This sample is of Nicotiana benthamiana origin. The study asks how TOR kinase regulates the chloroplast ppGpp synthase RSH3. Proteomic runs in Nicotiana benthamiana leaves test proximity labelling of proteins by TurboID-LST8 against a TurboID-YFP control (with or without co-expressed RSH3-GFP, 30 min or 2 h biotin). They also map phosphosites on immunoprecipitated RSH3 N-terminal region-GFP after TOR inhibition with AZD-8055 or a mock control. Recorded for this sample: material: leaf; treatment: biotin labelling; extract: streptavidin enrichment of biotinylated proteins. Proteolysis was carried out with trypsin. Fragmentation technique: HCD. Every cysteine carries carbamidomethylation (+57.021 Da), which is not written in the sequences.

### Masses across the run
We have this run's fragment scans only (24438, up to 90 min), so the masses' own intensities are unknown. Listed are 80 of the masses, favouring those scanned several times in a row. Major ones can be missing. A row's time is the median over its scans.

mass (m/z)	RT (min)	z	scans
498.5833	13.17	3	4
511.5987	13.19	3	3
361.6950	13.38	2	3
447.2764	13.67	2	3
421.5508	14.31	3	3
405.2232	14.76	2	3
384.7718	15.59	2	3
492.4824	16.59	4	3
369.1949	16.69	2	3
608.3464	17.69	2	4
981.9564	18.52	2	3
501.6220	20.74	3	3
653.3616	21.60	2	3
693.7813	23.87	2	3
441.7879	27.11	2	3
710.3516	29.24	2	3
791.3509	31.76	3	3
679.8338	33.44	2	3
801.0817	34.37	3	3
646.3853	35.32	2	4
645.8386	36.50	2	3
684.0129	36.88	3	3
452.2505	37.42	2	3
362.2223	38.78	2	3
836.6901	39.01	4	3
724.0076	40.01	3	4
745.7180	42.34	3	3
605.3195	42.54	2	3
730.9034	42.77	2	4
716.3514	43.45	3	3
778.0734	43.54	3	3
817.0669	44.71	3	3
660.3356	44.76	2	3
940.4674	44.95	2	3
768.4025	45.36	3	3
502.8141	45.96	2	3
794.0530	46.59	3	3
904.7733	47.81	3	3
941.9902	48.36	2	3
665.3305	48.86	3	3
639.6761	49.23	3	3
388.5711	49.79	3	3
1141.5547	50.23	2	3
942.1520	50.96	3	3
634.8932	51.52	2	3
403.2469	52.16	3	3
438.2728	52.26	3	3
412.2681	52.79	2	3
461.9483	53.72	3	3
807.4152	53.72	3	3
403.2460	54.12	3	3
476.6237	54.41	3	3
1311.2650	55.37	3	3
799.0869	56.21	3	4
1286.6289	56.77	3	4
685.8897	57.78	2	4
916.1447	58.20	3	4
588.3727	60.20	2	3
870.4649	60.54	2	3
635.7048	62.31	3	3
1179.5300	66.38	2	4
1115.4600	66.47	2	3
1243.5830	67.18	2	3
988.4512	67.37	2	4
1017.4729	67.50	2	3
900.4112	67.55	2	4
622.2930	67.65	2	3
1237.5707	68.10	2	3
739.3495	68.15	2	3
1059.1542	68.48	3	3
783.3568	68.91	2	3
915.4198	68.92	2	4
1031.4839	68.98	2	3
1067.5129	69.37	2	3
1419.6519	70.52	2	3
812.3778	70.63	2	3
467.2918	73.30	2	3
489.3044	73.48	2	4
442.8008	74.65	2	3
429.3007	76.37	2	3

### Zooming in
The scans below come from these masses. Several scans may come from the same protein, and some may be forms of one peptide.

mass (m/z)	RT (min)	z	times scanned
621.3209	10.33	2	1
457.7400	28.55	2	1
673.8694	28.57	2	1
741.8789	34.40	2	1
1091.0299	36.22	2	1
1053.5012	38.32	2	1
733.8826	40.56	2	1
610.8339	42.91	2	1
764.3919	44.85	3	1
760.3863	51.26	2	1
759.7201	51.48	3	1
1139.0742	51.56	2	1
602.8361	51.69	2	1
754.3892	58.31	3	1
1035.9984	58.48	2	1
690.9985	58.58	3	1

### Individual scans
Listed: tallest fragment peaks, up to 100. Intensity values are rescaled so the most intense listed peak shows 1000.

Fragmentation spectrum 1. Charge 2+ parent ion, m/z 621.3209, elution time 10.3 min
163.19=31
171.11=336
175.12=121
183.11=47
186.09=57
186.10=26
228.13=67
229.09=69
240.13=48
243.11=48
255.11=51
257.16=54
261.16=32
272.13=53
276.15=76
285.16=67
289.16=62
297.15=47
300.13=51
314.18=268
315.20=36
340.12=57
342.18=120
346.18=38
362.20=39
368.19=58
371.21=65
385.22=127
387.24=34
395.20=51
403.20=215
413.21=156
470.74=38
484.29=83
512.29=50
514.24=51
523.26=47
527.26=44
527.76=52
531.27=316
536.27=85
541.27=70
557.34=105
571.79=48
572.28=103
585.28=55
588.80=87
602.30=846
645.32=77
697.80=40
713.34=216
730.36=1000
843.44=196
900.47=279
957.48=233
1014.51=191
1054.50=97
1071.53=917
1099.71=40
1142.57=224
Fragment matches: 175.12 -> y1+, 289.16 -> y2+, 403.20 -> y3+, 531.27 -> y4+, 602.30 -> y5+, 730.36 -> y6+, 843.44 -> y7+, 900.47 -> y8+, 957.48 -> y9+, 1014.51 -> y10+, 1071.53 -> y11+, 536.27 -> y11++, 1142.57 -> y12+, 571.79 -> y12++, 171.11 -> b2+, 228.13 -> b3+, 285.16 -> b4+, 342.18 -> b5+, 512.29 -> b7+, 272.13 -> y2-NH3+, 514.24 -> y4-NH3+, 585.28 -> y5-NH3+, 713.34 -> y6-NH3+, 470.74 -> y9-NH3++, 1054.50 -> y11-NH3+, 527.76 -> y11-NH3++, 257.16 -> a4+, 314.18 -> a5+, 484.29 -> a7+, 186.09 -> internal AGG, 229.09 -> internal NN, 243.11 -> internal QN
Call: VAGGGGLQAQNNR
Probability: 99%
Protein: Uncharacterized protein LOC104225523 (LOC104225523, A0A1U7WEH8, Nicotiana sylvestris)

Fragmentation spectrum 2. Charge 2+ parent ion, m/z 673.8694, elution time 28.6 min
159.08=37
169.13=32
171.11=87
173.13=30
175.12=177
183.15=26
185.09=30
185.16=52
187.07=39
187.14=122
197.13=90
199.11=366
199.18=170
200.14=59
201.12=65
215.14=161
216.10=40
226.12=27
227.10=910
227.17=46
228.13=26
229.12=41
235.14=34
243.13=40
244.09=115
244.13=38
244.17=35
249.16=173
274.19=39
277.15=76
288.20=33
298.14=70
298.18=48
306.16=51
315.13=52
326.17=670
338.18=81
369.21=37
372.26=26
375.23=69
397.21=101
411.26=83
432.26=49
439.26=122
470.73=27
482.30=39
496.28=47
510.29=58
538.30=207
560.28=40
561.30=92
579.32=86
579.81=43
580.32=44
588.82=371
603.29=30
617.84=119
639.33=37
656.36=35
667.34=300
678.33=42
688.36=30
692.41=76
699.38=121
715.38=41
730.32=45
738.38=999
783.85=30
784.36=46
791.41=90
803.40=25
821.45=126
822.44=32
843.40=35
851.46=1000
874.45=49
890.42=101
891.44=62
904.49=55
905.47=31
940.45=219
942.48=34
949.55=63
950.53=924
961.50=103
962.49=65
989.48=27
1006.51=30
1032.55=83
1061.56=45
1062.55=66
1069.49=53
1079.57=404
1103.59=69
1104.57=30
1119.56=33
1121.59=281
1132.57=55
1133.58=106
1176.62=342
Fragment matches: 175.12 -> y1+, 274.19 -> y2+, 375.23 -> y3+, 538.30 -> y4+, 667.34 -> y5+, 738.38 -> y6+, 851.46 -> y7+, 950.53 -> y8+, 1079.57 -> y9+, 1176.62 -> y10+, 588.82 -> y10++, 171.11 -> b2+, 397.21 -> b4+, 496.28 -> b5+, 1061.56 -> y9-H2O+, 1062.55 -> y9-NH3+, 579.81 -> y10-H2O++, 369.21 -> a4+, 173.13 -> internal TV-CO, 199.11 -> internal PE-CO, 201.12 -> internal TV, 227.10 -> internal PE, 229.12 -> internal EV, 298.14 -> internal APE, 326.17 -> internal PEV, 439.26 -> internal PEVI, 510.29 -> internal PEVIA, 639.33 -> internal PEVIAE, 580.32 -> y10-H2O++ iso1
Call: VAPEVIAEYTVR
Probability: 99%
Protein: Fructose-bisphosphate aldolase (LOC104227610, A0A1U7WHR5, Nicotiana sylvestris)

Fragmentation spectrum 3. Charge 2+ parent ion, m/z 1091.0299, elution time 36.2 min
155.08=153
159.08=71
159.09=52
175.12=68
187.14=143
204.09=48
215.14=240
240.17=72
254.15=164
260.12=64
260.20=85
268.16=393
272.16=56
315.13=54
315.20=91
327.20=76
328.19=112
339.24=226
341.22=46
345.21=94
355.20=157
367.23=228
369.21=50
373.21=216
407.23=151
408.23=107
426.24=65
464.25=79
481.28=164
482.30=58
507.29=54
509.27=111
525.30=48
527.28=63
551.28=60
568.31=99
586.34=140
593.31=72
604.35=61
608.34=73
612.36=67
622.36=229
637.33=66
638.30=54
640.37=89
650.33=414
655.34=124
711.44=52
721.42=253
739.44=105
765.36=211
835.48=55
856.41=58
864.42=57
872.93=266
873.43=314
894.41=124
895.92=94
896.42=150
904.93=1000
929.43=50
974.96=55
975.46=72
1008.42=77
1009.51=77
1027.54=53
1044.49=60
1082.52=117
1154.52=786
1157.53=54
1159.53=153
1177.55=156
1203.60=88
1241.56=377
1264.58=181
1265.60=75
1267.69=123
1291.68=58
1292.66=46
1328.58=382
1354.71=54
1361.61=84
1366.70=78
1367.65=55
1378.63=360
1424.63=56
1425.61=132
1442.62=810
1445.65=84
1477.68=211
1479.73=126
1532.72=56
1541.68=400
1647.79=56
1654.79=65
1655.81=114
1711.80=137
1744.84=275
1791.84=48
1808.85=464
Fragment matches: 260.20 -> y2+, 407.23 -> y3+, 593.31 -> y4+, 650.33 -> y5+, 765.36 -> y6+, 894.41 -> y7+, 1154.52 -> y9+, 1241.56 -> y10+, 1328.58 -> y11+, 1442.62 -> y12+, 1541.68 -> y13+, 1654.79 -> y14+, 1711.80 -> y15+, 856.41 -> y15++, 1808.85 -> y16+, 904.93 -> y16++, 215.14 -> b2+, 272.16 -> b3+, 373.21 -> b4+, 527.28 -> b6+, 640.37 -> b7+, 739.44 -> b8+, 1027.54 -> b11+, 586.34 -> y5-CH4SO+, 1177.55 -> y10-CH4SO+, 1264.58 -> y11-CH4SO+, 1378.63 -> y12-CH4SO+, 1424.63 -> y12-H2O+, 1425.61 -> y12-NH3+, 1647.79 -> y15-CH4SO+, 1744.84 -> y16-CH4SO+, 1791.84 -> y16-NH3+, 872.93 -> y16-CH4SO++, 895.92 -> y16-H2O++, 896.42 -> y16-NH3++, 974.96 -> y18-H2O++, 975.46 -> y18-NH3++, 254.15 -> b3-H2O+, 355.20 -> b4-H2O+, 509.27 -> b6-H2O+, 622.36 -> b7-H2O+, 721.42 -> b8-H2O+, 1009.51 -> b11-H2O+, 187.14 -> a2+, 345.21 -> a4+, 711.44 -> a8+, 1082.52 -> p-NH3++, 155.08 -> internal PG, 159.08 -> internal TG, 260.12 -> internal TGT, 268.16 -> internal PGL, 327.20 -> internal LVN, 367.23 -> internal PGLV, 481.28 -> internal PGLVN, 568.31 -> internal PGLVNS, 159.09 -> imm(W), 873.43 -> y16-CH4SO++ iso1
Call: LTGTPGLVNSSPYEDGWM(ox)IK
Probability: 75%
Competing matches: none of these (prob. 25%)

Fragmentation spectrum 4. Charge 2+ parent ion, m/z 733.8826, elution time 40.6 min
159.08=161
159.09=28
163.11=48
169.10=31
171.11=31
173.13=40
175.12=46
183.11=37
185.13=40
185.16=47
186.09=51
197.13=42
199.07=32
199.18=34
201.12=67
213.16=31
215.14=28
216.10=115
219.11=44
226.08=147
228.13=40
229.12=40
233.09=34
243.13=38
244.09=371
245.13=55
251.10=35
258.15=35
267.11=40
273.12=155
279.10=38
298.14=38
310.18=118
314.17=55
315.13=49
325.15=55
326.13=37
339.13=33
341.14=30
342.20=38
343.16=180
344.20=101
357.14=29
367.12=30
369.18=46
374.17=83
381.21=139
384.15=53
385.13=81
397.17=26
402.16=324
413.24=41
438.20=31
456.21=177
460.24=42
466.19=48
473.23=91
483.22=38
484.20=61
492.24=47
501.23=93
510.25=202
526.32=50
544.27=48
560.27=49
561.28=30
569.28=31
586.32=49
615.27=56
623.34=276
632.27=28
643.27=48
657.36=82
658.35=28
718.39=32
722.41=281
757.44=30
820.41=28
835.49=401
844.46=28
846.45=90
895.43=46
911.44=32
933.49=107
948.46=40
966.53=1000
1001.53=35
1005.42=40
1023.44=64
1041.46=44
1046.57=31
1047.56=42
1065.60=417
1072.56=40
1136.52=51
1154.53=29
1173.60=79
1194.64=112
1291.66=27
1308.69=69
Fragment matches: 310.18 -> y2+, 381.21 -> y3+, 510.25 -> y4+, 623.34 -> y5+, 722.41 -> y6+, 835.49 -> y7+, 966.53 -> y8+, 1065.60 -> y9+, 1194.64 -> y10+, 1308.69 -> y11+, 159.08 -> b2+, 273.12 -> b3+, 402.16 -> b4+, 501.23 -> b5+, 632.27 -> b6+, 492.24 -> y4-H2O+, 1291.66 -> y11-NH3+, 384.15 -> b4-H2O+, 483.22 -> b5-H2O+, 484.20 -> b5-NH3+, 374.17 -> a4+, 473.23 -> a5+, 185.16 -> internal LV-CO, 186.09 -> internal AN, 201.12 -> internal EV-CO, 213.16 -> internal LV, 215.14 -> internal IE-CO, 216.10 -> internal NE-CO, 226.08 -> internal NE-H2O, 229.12 -> internal EV, 243.13 -> internal IE, 244.09 -> internal NE, 314.17 -> internal IEA, 315.13 -> internal ANE, 325.15 -> internal NEV-H2O, 342.20 -> internal VIE, 343.16 -> internal NEV, 344.20 -> internal VML, 413.24 -> internal VIEA
Call: SANEVMLVIEAYK
Probability: 99%
Protein: Stem-specific protein TSJT1 (LOC104216878, A0A1U7VTR5, Nicotiana sylvestris)

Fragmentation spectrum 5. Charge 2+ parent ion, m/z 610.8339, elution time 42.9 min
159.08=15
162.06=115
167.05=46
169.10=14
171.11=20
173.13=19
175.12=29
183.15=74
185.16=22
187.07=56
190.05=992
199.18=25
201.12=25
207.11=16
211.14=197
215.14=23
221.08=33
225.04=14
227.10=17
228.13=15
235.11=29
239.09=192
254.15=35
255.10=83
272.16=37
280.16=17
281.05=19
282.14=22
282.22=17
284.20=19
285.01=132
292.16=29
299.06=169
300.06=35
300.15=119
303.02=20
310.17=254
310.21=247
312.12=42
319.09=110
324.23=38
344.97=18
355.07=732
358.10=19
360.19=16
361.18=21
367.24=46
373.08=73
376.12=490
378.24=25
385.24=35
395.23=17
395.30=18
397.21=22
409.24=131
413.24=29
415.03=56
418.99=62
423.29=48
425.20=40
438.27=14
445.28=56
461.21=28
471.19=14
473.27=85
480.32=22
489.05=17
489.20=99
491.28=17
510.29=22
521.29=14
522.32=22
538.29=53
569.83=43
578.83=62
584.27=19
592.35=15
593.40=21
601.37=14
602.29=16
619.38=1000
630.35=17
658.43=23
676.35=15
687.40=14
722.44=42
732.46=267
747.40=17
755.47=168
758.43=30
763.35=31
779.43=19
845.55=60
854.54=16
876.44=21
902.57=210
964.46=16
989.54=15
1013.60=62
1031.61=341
Fragment matches: 310.17 -> y2+, 409.24 -> y3+, 522.32 -> y4+, 619.38 -> y5+, 732.46 -> y6+, 845.55 -> y7+, 902.57 -> y8+, 1031.61 -> y9+, 190.05 -> b1+, 319.09 -> b2+, 376.12 -> b3+, 489.20 -> b4+, 602.29 -> b5+, 292.16 -> y2-H2O+, 1013.60 -> y9-H2O+, 255.10 -> b2-CH4SO+, 312.12 -> b3-CH4SO+, 358.10 -> b3-H2O+, 425.20 -> b4-CH4SO+, 471.19 -> b4-H2O+, 538.29 -> b5-CH4SO+, 584.27 -> b5-H2O+, 162.06 -> a1+, 461.21 -> a4+, 578.83 -> p-CH4SO++, 159.08 -> internal EG-CO, 171.11 -> internal GL, 183.15 -> internal IP-CO, 187.07 -> internal EG, 211.14 -> internal IP, 282.14 -> internal EGL-H2O, 284.20 -> internal GLI, 300.15 -> internal EGL, 310.21 -> internal PLV, 324.23 -> internal LIP, 413.24 -> internal EGLI, 423.29 -> internal IPLV, 473.27 -> internal PLVY
Call: (ac)-M(ox)EGLIPLVYK
Probability: 99%
Protein: Uncharacterized protein LOC104225523 (LOC104225523, A0A1U7WEH8, Nicotiana sylvestris)
Probably co-isolated: YAVASAIAASAVPSLVLAR (3+, m/z 610.69): 175.12 -> y1+, 235.11 -> b2+, 658.43 -> y6+, 747.40 -> b8+, 755.47 -> y7+, 854.54 -> y8+

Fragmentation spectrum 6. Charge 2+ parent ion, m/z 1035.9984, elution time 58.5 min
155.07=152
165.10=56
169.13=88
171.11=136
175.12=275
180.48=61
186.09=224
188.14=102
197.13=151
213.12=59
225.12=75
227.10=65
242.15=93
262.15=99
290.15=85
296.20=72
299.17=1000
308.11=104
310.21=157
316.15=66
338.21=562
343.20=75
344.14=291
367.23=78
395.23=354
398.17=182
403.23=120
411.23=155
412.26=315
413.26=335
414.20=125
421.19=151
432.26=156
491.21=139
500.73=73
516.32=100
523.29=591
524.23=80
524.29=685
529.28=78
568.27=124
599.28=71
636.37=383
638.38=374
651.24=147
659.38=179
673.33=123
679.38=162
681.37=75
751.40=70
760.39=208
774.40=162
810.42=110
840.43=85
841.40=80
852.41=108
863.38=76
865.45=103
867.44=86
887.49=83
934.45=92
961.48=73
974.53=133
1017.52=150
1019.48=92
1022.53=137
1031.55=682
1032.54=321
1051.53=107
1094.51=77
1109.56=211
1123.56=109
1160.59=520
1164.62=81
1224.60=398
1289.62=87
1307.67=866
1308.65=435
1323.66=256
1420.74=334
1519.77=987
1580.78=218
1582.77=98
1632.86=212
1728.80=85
Fragment matches: 175.12 -> y1+, 432.26 -> y4+, 659.38 -> y6+, 774.40 -> y7+, 887.49 -> y8+, 974.53 -> y9+, 1031.55 -> y10+, 1160.59 -> y11+, 1307.67 -> y12+, 1420.74 -> y13+, 1580.78 -> y14+, 344.14 -> b3+, 491.21 -> b4+, 651.24 -> b5+, 316.15 -> a3+, 421.19 -> internal IFC
Call: DDIFCLFEGSLDNLGSLR
Probability: 99%
Protein: Stem-specific protein TSJT1 (LOC104216878, A0A1U7VTR5, Nicotiana sylvestris)

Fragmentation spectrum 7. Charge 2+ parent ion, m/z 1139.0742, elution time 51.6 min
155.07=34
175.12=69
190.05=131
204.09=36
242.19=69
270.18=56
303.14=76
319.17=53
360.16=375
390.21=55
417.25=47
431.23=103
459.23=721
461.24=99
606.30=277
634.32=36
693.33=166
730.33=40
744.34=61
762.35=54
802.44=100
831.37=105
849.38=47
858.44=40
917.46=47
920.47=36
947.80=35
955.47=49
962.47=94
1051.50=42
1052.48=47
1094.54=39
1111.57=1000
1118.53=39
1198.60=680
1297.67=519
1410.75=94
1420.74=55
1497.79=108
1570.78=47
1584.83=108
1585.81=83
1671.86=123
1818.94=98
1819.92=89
Fragment matches: 175.12 -> y1+, 319.17 -> y3+, 390.21 -> y4+, 461.24 -> y5+, 802.44 -> y8+, 917.46 -> y9+, 1111.57 -> y11+, 1198.60 -> y12+, 1297.67 -> y13+, 1410.75 -> y14+, 1497.79 -> y15+, 1584.83 -> y16+, 1671.86 -> y17+, 1818.94 -> y18+, 190.05 -> b1+, 303.14 -> b2+, 360.16 -> b3+, 459.23 -> b4+, 606.30 -> b5+, 693.33 -> b6+, 1094.54 -> y11-NH3+, 762.35 -> b7-H2O+, 849.38 -> b8-H2O+, 962.47 -> b9-H2O+, 431.23 -> a4+, 270.18 -> internal LGV, 417.25 -> internal LGVF
Call: (ac)-M(ox)LGVFSSSIVSPPDELVAAGSR
Probability: 99%
Protein: Stem-specific protein TSJT1 (LOC104216878, A0A1U7VTR5, Nicotiana sylvestris)

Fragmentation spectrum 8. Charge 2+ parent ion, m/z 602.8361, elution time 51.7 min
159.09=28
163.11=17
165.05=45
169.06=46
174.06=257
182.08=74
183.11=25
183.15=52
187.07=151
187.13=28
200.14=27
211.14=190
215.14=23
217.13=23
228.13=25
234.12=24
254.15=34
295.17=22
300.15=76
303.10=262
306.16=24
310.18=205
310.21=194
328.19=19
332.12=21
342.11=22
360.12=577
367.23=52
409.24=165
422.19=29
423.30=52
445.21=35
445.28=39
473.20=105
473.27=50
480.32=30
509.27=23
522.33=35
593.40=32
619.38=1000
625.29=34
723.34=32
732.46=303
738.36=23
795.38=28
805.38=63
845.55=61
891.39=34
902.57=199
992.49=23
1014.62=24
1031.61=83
Relative to scan 5, the neutral mass is about 16.00 Da lighter. Recurring here: that scan's y2+, y3+, y4+, y5+, y6+, y7+, y8+ and y9+. Moved by the same mass: that scan's b1+ to 174.06, b2+ to 303.10, b3+ to 360.12, b4+ to 473.20.
Fragment matches: 310.18 -> y2+, 409.24 -> y3+, 522.33 -> y4+, 619.38 -> y5+, 732.46 -> y6+, 845.55 -> y7+, 902.57 -> y8+, 1031.61 -> y9+, 174.06 -> b1+, 303.10 -> b2+, 360.12 -> b3+, 473.20 -> b4+, 342.11 -> b3-H2O+, 332.12 -> a3+, 445.21 -> a4+, 169.06 -> internal EG-H2O, 183.15 -> internal IP-CO, 187.07 -> internal EG, 211.14 -> internal IP, 300.15 -> internal EGL, 310.21 -> internal PLV, 423.30 -> internal IPLV, 473.27 -> internal PLVY
Call: (ac)-MEGLIPLVYK
Probability: 99%
Protein: Uncharacterized protein LOC104225523 (LOC104225523, A0A1U7WEH8, Nicotiana sylvestris)

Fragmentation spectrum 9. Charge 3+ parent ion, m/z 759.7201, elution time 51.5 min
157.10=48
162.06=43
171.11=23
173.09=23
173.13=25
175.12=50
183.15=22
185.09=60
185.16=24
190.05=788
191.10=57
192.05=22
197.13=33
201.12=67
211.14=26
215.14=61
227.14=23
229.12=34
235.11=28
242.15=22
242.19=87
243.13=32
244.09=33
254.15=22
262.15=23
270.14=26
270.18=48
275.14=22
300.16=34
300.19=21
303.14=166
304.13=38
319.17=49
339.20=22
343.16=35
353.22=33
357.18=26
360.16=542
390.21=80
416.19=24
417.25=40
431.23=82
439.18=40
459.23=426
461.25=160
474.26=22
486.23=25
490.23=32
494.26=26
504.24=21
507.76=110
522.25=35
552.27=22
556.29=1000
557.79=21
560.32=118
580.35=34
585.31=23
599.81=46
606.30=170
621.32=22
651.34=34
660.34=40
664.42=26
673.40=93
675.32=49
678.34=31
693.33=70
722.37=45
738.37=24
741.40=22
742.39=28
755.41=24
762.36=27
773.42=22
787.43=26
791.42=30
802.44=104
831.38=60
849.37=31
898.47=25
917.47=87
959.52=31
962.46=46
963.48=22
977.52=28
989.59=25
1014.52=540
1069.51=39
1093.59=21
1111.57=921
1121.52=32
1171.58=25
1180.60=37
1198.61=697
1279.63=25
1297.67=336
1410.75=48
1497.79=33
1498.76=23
Same neutral mass as scan 7, in a different charge state and at about the same time. Shared peaks include scan 7's y5+, y8+, y9+, y11+, y12+, y13+, y14+ and y15+.
Fragment matches: 175.12 -> y1+, 262.15 -> y2+, 319.17 -> y3+, 390.21 -> y4+, 461.25 -> y5+, 560.32 -> y6+, 673.40 -> y7+, 802.44 -> y8+, 917.47 -> y9+, 1014.52 -> y10+, 507.76 -> y10++, 1111.57 -> y11+, 556.29 -> y11++, 1198.61 -> y12+, 599.81 -> y12++, 1297.67 -> y13+, 1410.75 -> y14+, 1497.79 -> y15+, 190.05 -> b1+, 303.14 -> b2+, 360.16 -> b3+, 459.23 -> b4+, 606.30 -> b5+, 693.33 -> b6+, 1180.60 -> y12-H2O+, 675.32 -> b6-H2O+, 849.37 -> b8-H2O+, 962.46 -> b9-H2O+, 162.06 -> a1+, 275.14 -> a2+, 431.23 -> a4+, 157.10 -> internal GV, 171.11 -> internal LG, 173.13 -> internal SI-CO, 185.09 -> internal SP, 201.12 -> internal SI, 215.14 -> internal EL-CO, 235.11 -> internal FS, 242.15 -> internal VAA, 243.13 -> internal EL, 270.18 -> internal LGV, 300.19 -> internal SIV, 417.25 -> internal LGVF, 439.18 -> internal PPDE, 552.27 -> internal PPDEL
Call: (ac)-M(ox)LGVFSSSIVSPPDELVAAGSR
Probability: 99%
Protein: Stem-specific protein TSJT1 (LOC104216878, A0A1U7VTR5, Nicotiana sylvestris)

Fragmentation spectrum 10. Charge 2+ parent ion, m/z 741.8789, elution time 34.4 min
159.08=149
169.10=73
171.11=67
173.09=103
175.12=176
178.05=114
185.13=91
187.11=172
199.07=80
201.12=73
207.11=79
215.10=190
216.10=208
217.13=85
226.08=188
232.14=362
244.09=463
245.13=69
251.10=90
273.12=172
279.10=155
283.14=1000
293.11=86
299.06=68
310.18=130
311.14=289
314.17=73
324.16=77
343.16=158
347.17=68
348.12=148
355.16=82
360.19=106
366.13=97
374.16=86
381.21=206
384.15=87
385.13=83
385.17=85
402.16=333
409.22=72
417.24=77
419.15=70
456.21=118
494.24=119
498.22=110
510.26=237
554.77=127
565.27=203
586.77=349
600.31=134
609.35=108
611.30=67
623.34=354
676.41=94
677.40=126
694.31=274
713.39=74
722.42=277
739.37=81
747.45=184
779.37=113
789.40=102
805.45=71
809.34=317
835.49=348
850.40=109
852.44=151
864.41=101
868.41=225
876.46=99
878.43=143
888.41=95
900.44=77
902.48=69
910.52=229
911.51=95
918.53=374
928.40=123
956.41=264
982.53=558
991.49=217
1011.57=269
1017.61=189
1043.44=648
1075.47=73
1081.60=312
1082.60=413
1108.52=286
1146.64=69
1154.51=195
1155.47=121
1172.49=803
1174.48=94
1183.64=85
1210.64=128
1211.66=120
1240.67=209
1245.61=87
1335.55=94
Relative to scan 4, this peptide measures about 15.99 Da heavier. The peaks in common include that scan's b3+, b4+, y2+, y3+, y4+, y5+, y6+ and y7+. Shifted by that mass: that scan's y8+ to 982.53, y9+ to 1081.60, y10+ to 1210.64.
Fragment matches: 310.18 -> y2+, 381.21 -> y3+, 510.26 -> y4+, 623.34 -> y5+, 722.42 -> y6+, 835.49 -> y7+, 982.53 -> y8+, 1081.60 -> y9+, 1210.64 -> y10+, 159.08 -> b2+, 273.12 -> b3+, 402.16 -> b4+, 918.53 -> y8-CH4SO+, 1146.64 -> y10-CH4SO+, 384.15 -> b4-H2O+, 385.13 -> b4-NH3+, 245.13 -> a3+, 374.16 -> a4+, 1082.60 -> y9+ iso1
Call: SANEVM(ox)LVIEAYK
Probability: 99%
Protein: Stem-specific protein TSJT1 (LOC104216878, A0A1U7VTR5, Nicotiana sylvestris)
Probably co-isolated: FYESFDEAFDGR (2+, m/z 741.81): 175.12 -> y1+, 232.14 -> y2+, 311.14 -> b2+, 347.17 -> y3+, 494.24 -> y4+, 565.27 -> y5+, 694.31 -> y6+, 809.34 -> y7+, 956.41 -> y8+, 1043.44 -> y9+, 1172.49 -> y10+, 1335.55 -> y11+

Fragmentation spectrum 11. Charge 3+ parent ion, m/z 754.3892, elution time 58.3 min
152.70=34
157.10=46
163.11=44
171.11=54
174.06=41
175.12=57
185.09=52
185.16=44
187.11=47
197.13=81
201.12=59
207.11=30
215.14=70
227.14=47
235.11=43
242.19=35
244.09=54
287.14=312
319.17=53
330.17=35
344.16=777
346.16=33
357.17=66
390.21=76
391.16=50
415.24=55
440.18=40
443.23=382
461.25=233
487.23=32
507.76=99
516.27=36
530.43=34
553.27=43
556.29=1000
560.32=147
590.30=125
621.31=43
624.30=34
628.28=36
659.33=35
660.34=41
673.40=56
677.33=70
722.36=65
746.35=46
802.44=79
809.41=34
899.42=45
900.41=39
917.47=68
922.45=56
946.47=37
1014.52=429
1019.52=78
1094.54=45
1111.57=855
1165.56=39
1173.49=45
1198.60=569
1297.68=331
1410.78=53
Compared with scan 7, the neutral mass is about 15.99 Da lighter. Recurring here: scan 7's y3+, y4+, y5+, y8+, y9+, y11+, y12+ and y13+. Shifted by that mass: that scan's b2+ to 287.14, b3+ to 344.16, b4+ to 443.23, b5+ to 590.30, b6+ to 677.33.
Fragment matches: 175.12 -> y1+, 319.17 -> y3+, 390.21 -> y4+, 461.25 -> y5+, 560.32 -> y6+, 673.40 -> y7+, 802.44 -> y8+, 917.47 -> y9+, 1014.52 -> y10+, 507.76 -> y10++, 1111.57 -> y11+, 556.29 -> y11++, 1198.60 -> y12+, 1297.68 -> y13+, 174.06 -> b1+, 287.14 -> b2+, 344.16 -> b3+, 443.23 -> b4+, 590.30 -> b5+, 677.33 -> b6+, 1094.54 -> y11-NH3+, 659.33 -> b6-H2O+, 746.35 -> b7-H2O+, 946.47 -> b9-H2O+, 415.24 -> a4+, 157.10 -> internal GV, 171.11 -> internal LG, 185.09 -> internal SP, 187.11 -> internal VS, 201.12 -> internal SI
Call: (ac)-MLGVFSSSIVSPPDELVAAGSR
Probability: 99%
Protein: Stem-specific protein TSJT1 (LOC104216878, A0A1U7VTR5, Nicotiana sylvestris)

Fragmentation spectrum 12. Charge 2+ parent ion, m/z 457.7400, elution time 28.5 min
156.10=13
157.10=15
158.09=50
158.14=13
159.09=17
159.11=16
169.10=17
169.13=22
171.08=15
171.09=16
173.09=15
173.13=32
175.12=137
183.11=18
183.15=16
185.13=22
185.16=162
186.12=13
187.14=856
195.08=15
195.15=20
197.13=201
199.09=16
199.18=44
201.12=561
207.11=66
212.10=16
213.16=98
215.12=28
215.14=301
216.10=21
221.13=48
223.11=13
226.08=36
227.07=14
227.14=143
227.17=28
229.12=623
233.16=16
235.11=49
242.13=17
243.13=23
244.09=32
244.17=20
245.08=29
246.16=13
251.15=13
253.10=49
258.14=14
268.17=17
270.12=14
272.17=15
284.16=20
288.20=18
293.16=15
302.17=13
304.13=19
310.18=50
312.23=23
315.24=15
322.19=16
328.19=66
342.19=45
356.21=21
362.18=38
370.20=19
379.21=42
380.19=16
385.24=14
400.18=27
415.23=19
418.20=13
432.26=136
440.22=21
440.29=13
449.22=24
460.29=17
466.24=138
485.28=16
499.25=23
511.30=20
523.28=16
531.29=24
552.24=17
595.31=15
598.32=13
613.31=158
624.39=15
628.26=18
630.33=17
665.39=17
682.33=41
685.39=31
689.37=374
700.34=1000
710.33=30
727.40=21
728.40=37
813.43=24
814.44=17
Fragment matches: 175.12 -> y1+, 379.21 -> y3+, 466.24 -> y4+, 613.31 -> y5+, 700.34 -> y6+, 813.43 -> y7+, 215.14 -> b2+, 302.17 -> b3+, 158.09 -> y1-NH3+, 362.18 -> y3-NH3+, 449.22 -> y4-NH3+, 682.33 -> y6-H2O+, 197.13 -> b2-H2O+, 284.16 -> b3-H2O+, 187.14 -> a2+, 173.13 -> internal LS-CO, 183.11 -> internal LS-H2O, 201.12 -> internal LS, 207.11 -> internal SF-CO, 235.11 -> internal SF
Call: TLSFSFGR
Probability: 99%
Protein: Fructose-bisphosphate aldolase (LOC104227610, A0A1U7WHR5, Nicotiana sylvestris)

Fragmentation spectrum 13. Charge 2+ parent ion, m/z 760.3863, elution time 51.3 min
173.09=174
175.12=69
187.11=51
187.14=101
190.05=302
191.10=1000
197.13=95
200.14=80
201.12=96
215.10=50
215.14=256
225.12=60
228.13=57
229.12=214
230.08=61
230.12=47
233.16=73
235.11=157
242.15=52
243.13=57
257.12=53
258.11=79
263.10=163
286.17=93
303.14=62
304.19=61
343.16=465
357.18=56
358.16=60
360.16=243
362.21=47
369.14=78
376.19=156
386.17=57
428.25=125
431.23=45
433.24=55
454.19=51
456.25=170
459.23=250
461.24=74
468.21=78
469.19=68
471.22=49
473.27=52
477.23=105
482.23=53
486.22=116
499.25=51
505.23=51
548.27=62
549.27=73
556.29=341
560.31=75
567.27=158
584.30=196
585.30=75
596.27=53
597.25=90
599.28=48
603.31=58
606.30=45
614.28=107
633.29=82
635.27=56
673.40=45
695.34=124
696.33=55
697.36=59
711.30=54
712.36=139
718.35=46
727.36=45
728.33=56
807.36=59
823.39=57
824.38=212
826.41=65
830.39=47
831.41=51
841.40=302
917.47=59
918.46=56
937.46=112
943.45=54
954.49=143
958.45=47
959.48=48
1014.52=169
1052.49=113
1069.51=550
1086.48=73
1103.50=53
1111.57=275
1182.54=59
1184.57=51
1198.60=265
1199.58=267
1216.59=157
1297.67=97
Fragment matches: -
Call: no confident match

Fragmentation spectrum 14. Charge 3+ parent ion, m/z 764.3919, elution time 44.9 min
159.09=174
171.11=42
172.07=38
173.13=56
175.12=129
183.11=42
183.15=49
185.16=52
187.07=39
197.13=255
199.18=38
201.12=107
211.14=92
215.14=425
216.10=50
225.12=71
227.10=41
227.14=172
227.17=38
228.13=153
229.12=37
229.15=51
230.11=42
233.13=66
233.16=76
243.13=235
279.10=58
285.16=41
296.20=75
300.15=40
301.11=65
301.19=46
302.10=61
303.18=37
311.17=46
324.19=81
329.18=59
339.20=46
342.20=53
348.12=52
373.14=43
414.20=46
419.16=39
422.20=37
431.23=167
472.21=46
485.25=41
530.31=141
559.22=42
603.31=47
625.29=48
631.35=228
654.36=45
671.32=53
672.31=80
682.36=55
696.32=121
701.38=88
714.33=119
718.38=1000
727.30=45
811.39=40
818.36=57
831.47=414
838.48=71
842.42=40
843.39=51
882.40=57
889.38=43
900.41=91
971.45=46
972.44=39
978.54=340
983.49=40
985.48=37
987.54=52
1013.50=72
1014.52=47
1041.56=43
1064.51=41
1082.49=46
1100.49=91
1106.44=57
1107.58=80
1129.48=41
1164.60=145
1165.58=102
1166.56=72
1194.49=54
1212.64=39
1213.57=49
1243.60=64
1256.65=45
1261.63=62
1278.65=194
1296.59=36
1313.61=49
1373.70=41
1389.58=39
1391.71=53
Fragment matches: 175.12 -> y1+, 303.18 -> y2+, 431.23 -> y3+, 530.31 -> y4+, 631.35 -> y5+, 243.13 -> b2+, 342.20 -> b3+, 714.33 -> b7+, 900.41 -> b8+, 1013.50 -> b9+, 225.12 -> b2-H2O+, 324.19 -> b3-H2O+, 625.29 -> b6-H2O+, 696.32 -> b7-H2O+, 882.40 -> b8-H2O+, 215.14 -> a2+, 302.10 -> internal ADD, 311.17 -> internal TVQ-H2O, 329.18 -> internal TVQ, 485.25 -> internal AWLN, 159.09 -> imm(W)
Call: ELVADDAWLNAEFIATVQQR with an M+2 precursor
Probability: 98%
Protein: a variant or close relative of Malate dehydrogenase (MD1, Q9FSF0, Nicotiana tabacum)

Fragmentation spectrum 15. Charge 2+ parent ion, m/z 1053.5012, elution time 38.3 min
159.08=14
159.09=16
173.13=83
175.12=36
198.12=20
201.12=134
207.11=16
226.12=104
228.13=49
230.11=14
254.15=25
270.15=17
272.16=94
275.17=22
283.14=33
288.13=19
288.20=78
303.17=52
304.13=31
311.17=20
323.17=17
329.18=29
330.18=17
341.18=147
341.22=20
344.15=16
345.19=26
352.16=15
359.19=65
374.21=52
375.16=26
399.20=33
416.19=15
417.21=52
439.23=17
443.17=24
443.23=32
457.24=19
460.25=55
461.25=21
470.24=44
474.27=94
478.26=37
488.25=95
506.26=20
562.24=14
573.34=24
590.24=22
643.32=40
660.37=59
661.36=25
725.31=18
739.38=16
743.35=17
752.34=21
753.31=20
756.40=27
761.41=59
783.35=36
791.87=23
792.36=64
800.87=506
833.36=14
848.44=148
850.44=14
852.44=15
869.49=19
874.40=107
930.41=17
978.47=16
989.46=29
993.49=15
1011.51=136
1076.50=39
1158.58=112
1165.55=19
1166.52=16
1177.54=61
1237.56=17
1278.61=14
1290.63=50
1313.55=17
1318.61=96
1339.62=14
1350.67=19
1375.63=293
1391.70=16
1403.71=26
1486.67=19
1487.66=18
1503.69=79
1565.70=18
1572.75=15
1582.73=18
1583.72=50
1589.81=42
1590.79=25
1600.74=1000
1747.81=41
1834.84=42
Fragment matches: 175.12 -> y1+, 288.20 -> y2+, 474.27 -> y4+, 573.34 -> y5+, 660.37 -> y6+, 761.41 -> y7+, 848.44 -> y8+, 1011.51 -> y9+, 1158.58 -> y10+, 1318.61 -> y11+, 1375.63 -> y12+, 1503.69 -> y13+, 752.34 -> y13++, 1600.74 -> y14+, 800.87 -> y14++, 1747.81 -> y15+, 874.40 -> y15++, 1834.84 -> y16+, 201.12 -> b2+, 272.16 -> b3+, 359.19 -> b4+, 506.26 -> b5+, 457.24 -> y4-NH3+, 993.49 -> y9-H2O+, 1486.67 -> y13-NH3+, 1582.73 -> y14-H2O+, 1583.72 -> y14-NH3+, 791.87 -> y14-H2O++, 792.36 -> y14-NH3++, 254.15 -> b3-H2O+, 341.18 -> b4-H2O+, 488.25 -> b5-H2O+, 930.41 -> b9-H2O+, 173.13 -> a2+, 478.26 -> a5+, 159.08 -> internal AS, 198.12 -> internal PQ-CO, 226.12 -> internal PQ, 283.14 -> internal PQG, 443.17 -> internal PQGC, 590.24 -> internal PQGCF, 753.31 -> internal PQGCFY
Call: SLASFPQGCFYSTSVGELR
Probability: 99%
Protein: Stem-specific protein TSJT1 (LOC104216878, A0A1U7VTR5, Nicotiana sylvestris)

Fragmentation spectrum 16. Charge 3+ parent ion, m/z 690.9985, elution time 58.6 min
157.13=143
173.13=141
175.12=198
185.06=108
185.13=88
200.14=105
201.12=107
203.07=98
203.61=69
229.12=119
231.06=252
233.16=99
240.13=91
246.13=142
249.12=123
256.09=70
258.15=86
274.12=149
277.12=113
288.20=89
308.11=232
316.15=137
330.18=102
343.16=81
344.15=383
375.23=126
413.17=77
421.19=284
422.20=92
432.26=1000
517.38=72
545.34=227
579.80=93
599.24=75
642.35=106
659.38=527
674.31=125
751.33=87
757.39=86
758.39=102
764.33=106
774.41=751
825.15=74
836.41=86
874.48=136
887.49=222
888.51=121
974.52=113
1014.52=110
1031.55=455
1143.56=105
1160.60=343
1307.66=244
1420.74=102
Same neutral mass as scan 6, in a different charge state and at about the same time. Recurring here: that scan's y6+, y7+, y8+, y9+, y10+, y11+, y12+ and y13+.
Fragment matches: 175.12 -> y1+, 288.20 -> y2+, 375.23 -> y3+, 432.26 -> y4+, 545.34 -> y5+, 659.38 -> y6+, 774.41 -> y7+, 887.49 -> y8+, 974.52 -> y9+, 1031.55 -> y10+, 1160.60 -> y11+, 1307.66 -> y12+, 1420.74 -> y13+, 231.06 -> b2+, 344.15 -> b3+, 764.33 -> b6+, 642.35 -> y6-NH3+, 757.39 -> y7-NH3+, 1014.52 -> y10-NH3+, 1143.56 -> y11-NH3+, 203.07 -> a2+, 316.15 -> a3+, 173.13 -> internal SL-CO, 201.12 -> internal SL, 229.12 -> internal DI, 240.13 -> internal GSL-H2O, 246.13 -> internal CL-CO, 249.12 -> internal FE-CO, 258.15 -> internal GSL, 274.12 -> internal CL, 277.12 -> internal FE, 308.11 -> internal FC, 343.16 -> internal LDN, 421.19 -> internal IFC
Call: DDIFCLFEGSLDNLGSLR
Probability: 99%
Protein: Stem-specific protein TSJT1 (LOC104216878, A0A1U7VTR5, Nicotiana sylvestris)

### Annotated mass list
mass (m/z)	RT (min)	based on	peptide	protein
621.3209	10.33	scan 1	VAGGGGLQAQNNR	Uncharacterized protein LOC104225523 (A0A1U7WEH8)
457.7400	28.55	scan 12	TLSFSFGR	Fructose-bisphosphate aldolase (A0A1U7WHR5)
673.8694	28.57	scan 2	VAPEVIAEYTVR	Fructose-bisphosphate aldolase (A0A1U7WHR5)
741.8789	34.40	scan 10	SANEVM(ox)LVIEAYK	Stem-specific protein TSJT1 (A0A1U7VTR5)
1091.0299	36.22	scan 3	LTGTPGLVNSSPYEDGWM(ox)IK (uncertain)	-
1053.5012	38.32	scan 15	SLASFPQGCFYSTSVGELR	Stem-specific protein TSJT1 (A0A1U7VTR5)
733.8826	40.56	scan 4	SANEVMLVIEAYK	Stem-specific protein TSJT1 (A0A1U7VTR5)
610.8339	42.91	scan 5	(ac)-M(ox)EGLIPLVYK	Uncharacterized protein LOC104225523 (A0A1U7WEH8)
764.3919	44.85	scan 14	ELVADDAWLNAEFIATVQQR with an M+2 precursor	a variant or close relative of MD1
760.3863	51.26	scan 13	unknown	-
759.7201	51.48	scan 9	(ac)-M(ox)LGVFSSSIVSPPDELVAAGSR	Stem-specific protein TSJT1 (A0A1U7VTR5)
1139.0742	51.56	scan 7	(ac)-M(ox)LGVFSSSIVSPPDELVAAGSR	Stem-specific protein TSJT1 (A0A1U7VTR5)
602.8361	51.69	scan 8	(ac)-MEGLIPLVYK	Uncharacterized protein LOC104225523 (A0A1U7WEH8)
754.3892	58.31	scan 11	(ac)-MLGVFSSSIVSPPDELVAAGSR	Stem-specific protein TSJT1 (A0A1U7VTR5)
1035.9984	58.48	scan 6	DDIFCLFEGSLDNLGSLR	Stem-specific protein TSJT1 (A0A1U7VTR5)
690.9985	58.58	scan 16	DDIFCLFEGSLDNLGSLR	Stem-specific protein TSJT1 (A0A1U7VTR5)

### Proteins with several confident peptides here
- Scans 1, 5 and 8: 2 peptides of Uncharacterized protein LOC104225523 (LOC104225523, A0A1U7WEH8, Nicotiana sylvestris). These scans cover residues 1-10 and 56-68 of its 114 residues.
- Scans 2 and 12: 2 peptides of Fructose-bisphosphate aldolase (LOC104227610, A0A1U7WHR5, Nicotiana sylvestris). These scans cover residues 238-249 and 291-298 of its 358 residues.
- Scans 4, 6, 7, 9, 10, 11, 15 and 16: 4 peptides of Stem-specific protein TSJT1 (LOC104216878, A0A1U7VTR5, Nicotiana sylvestris). These scans cover residues 1-22, 74-91, 99-111 and 182-200 of its 237 residues.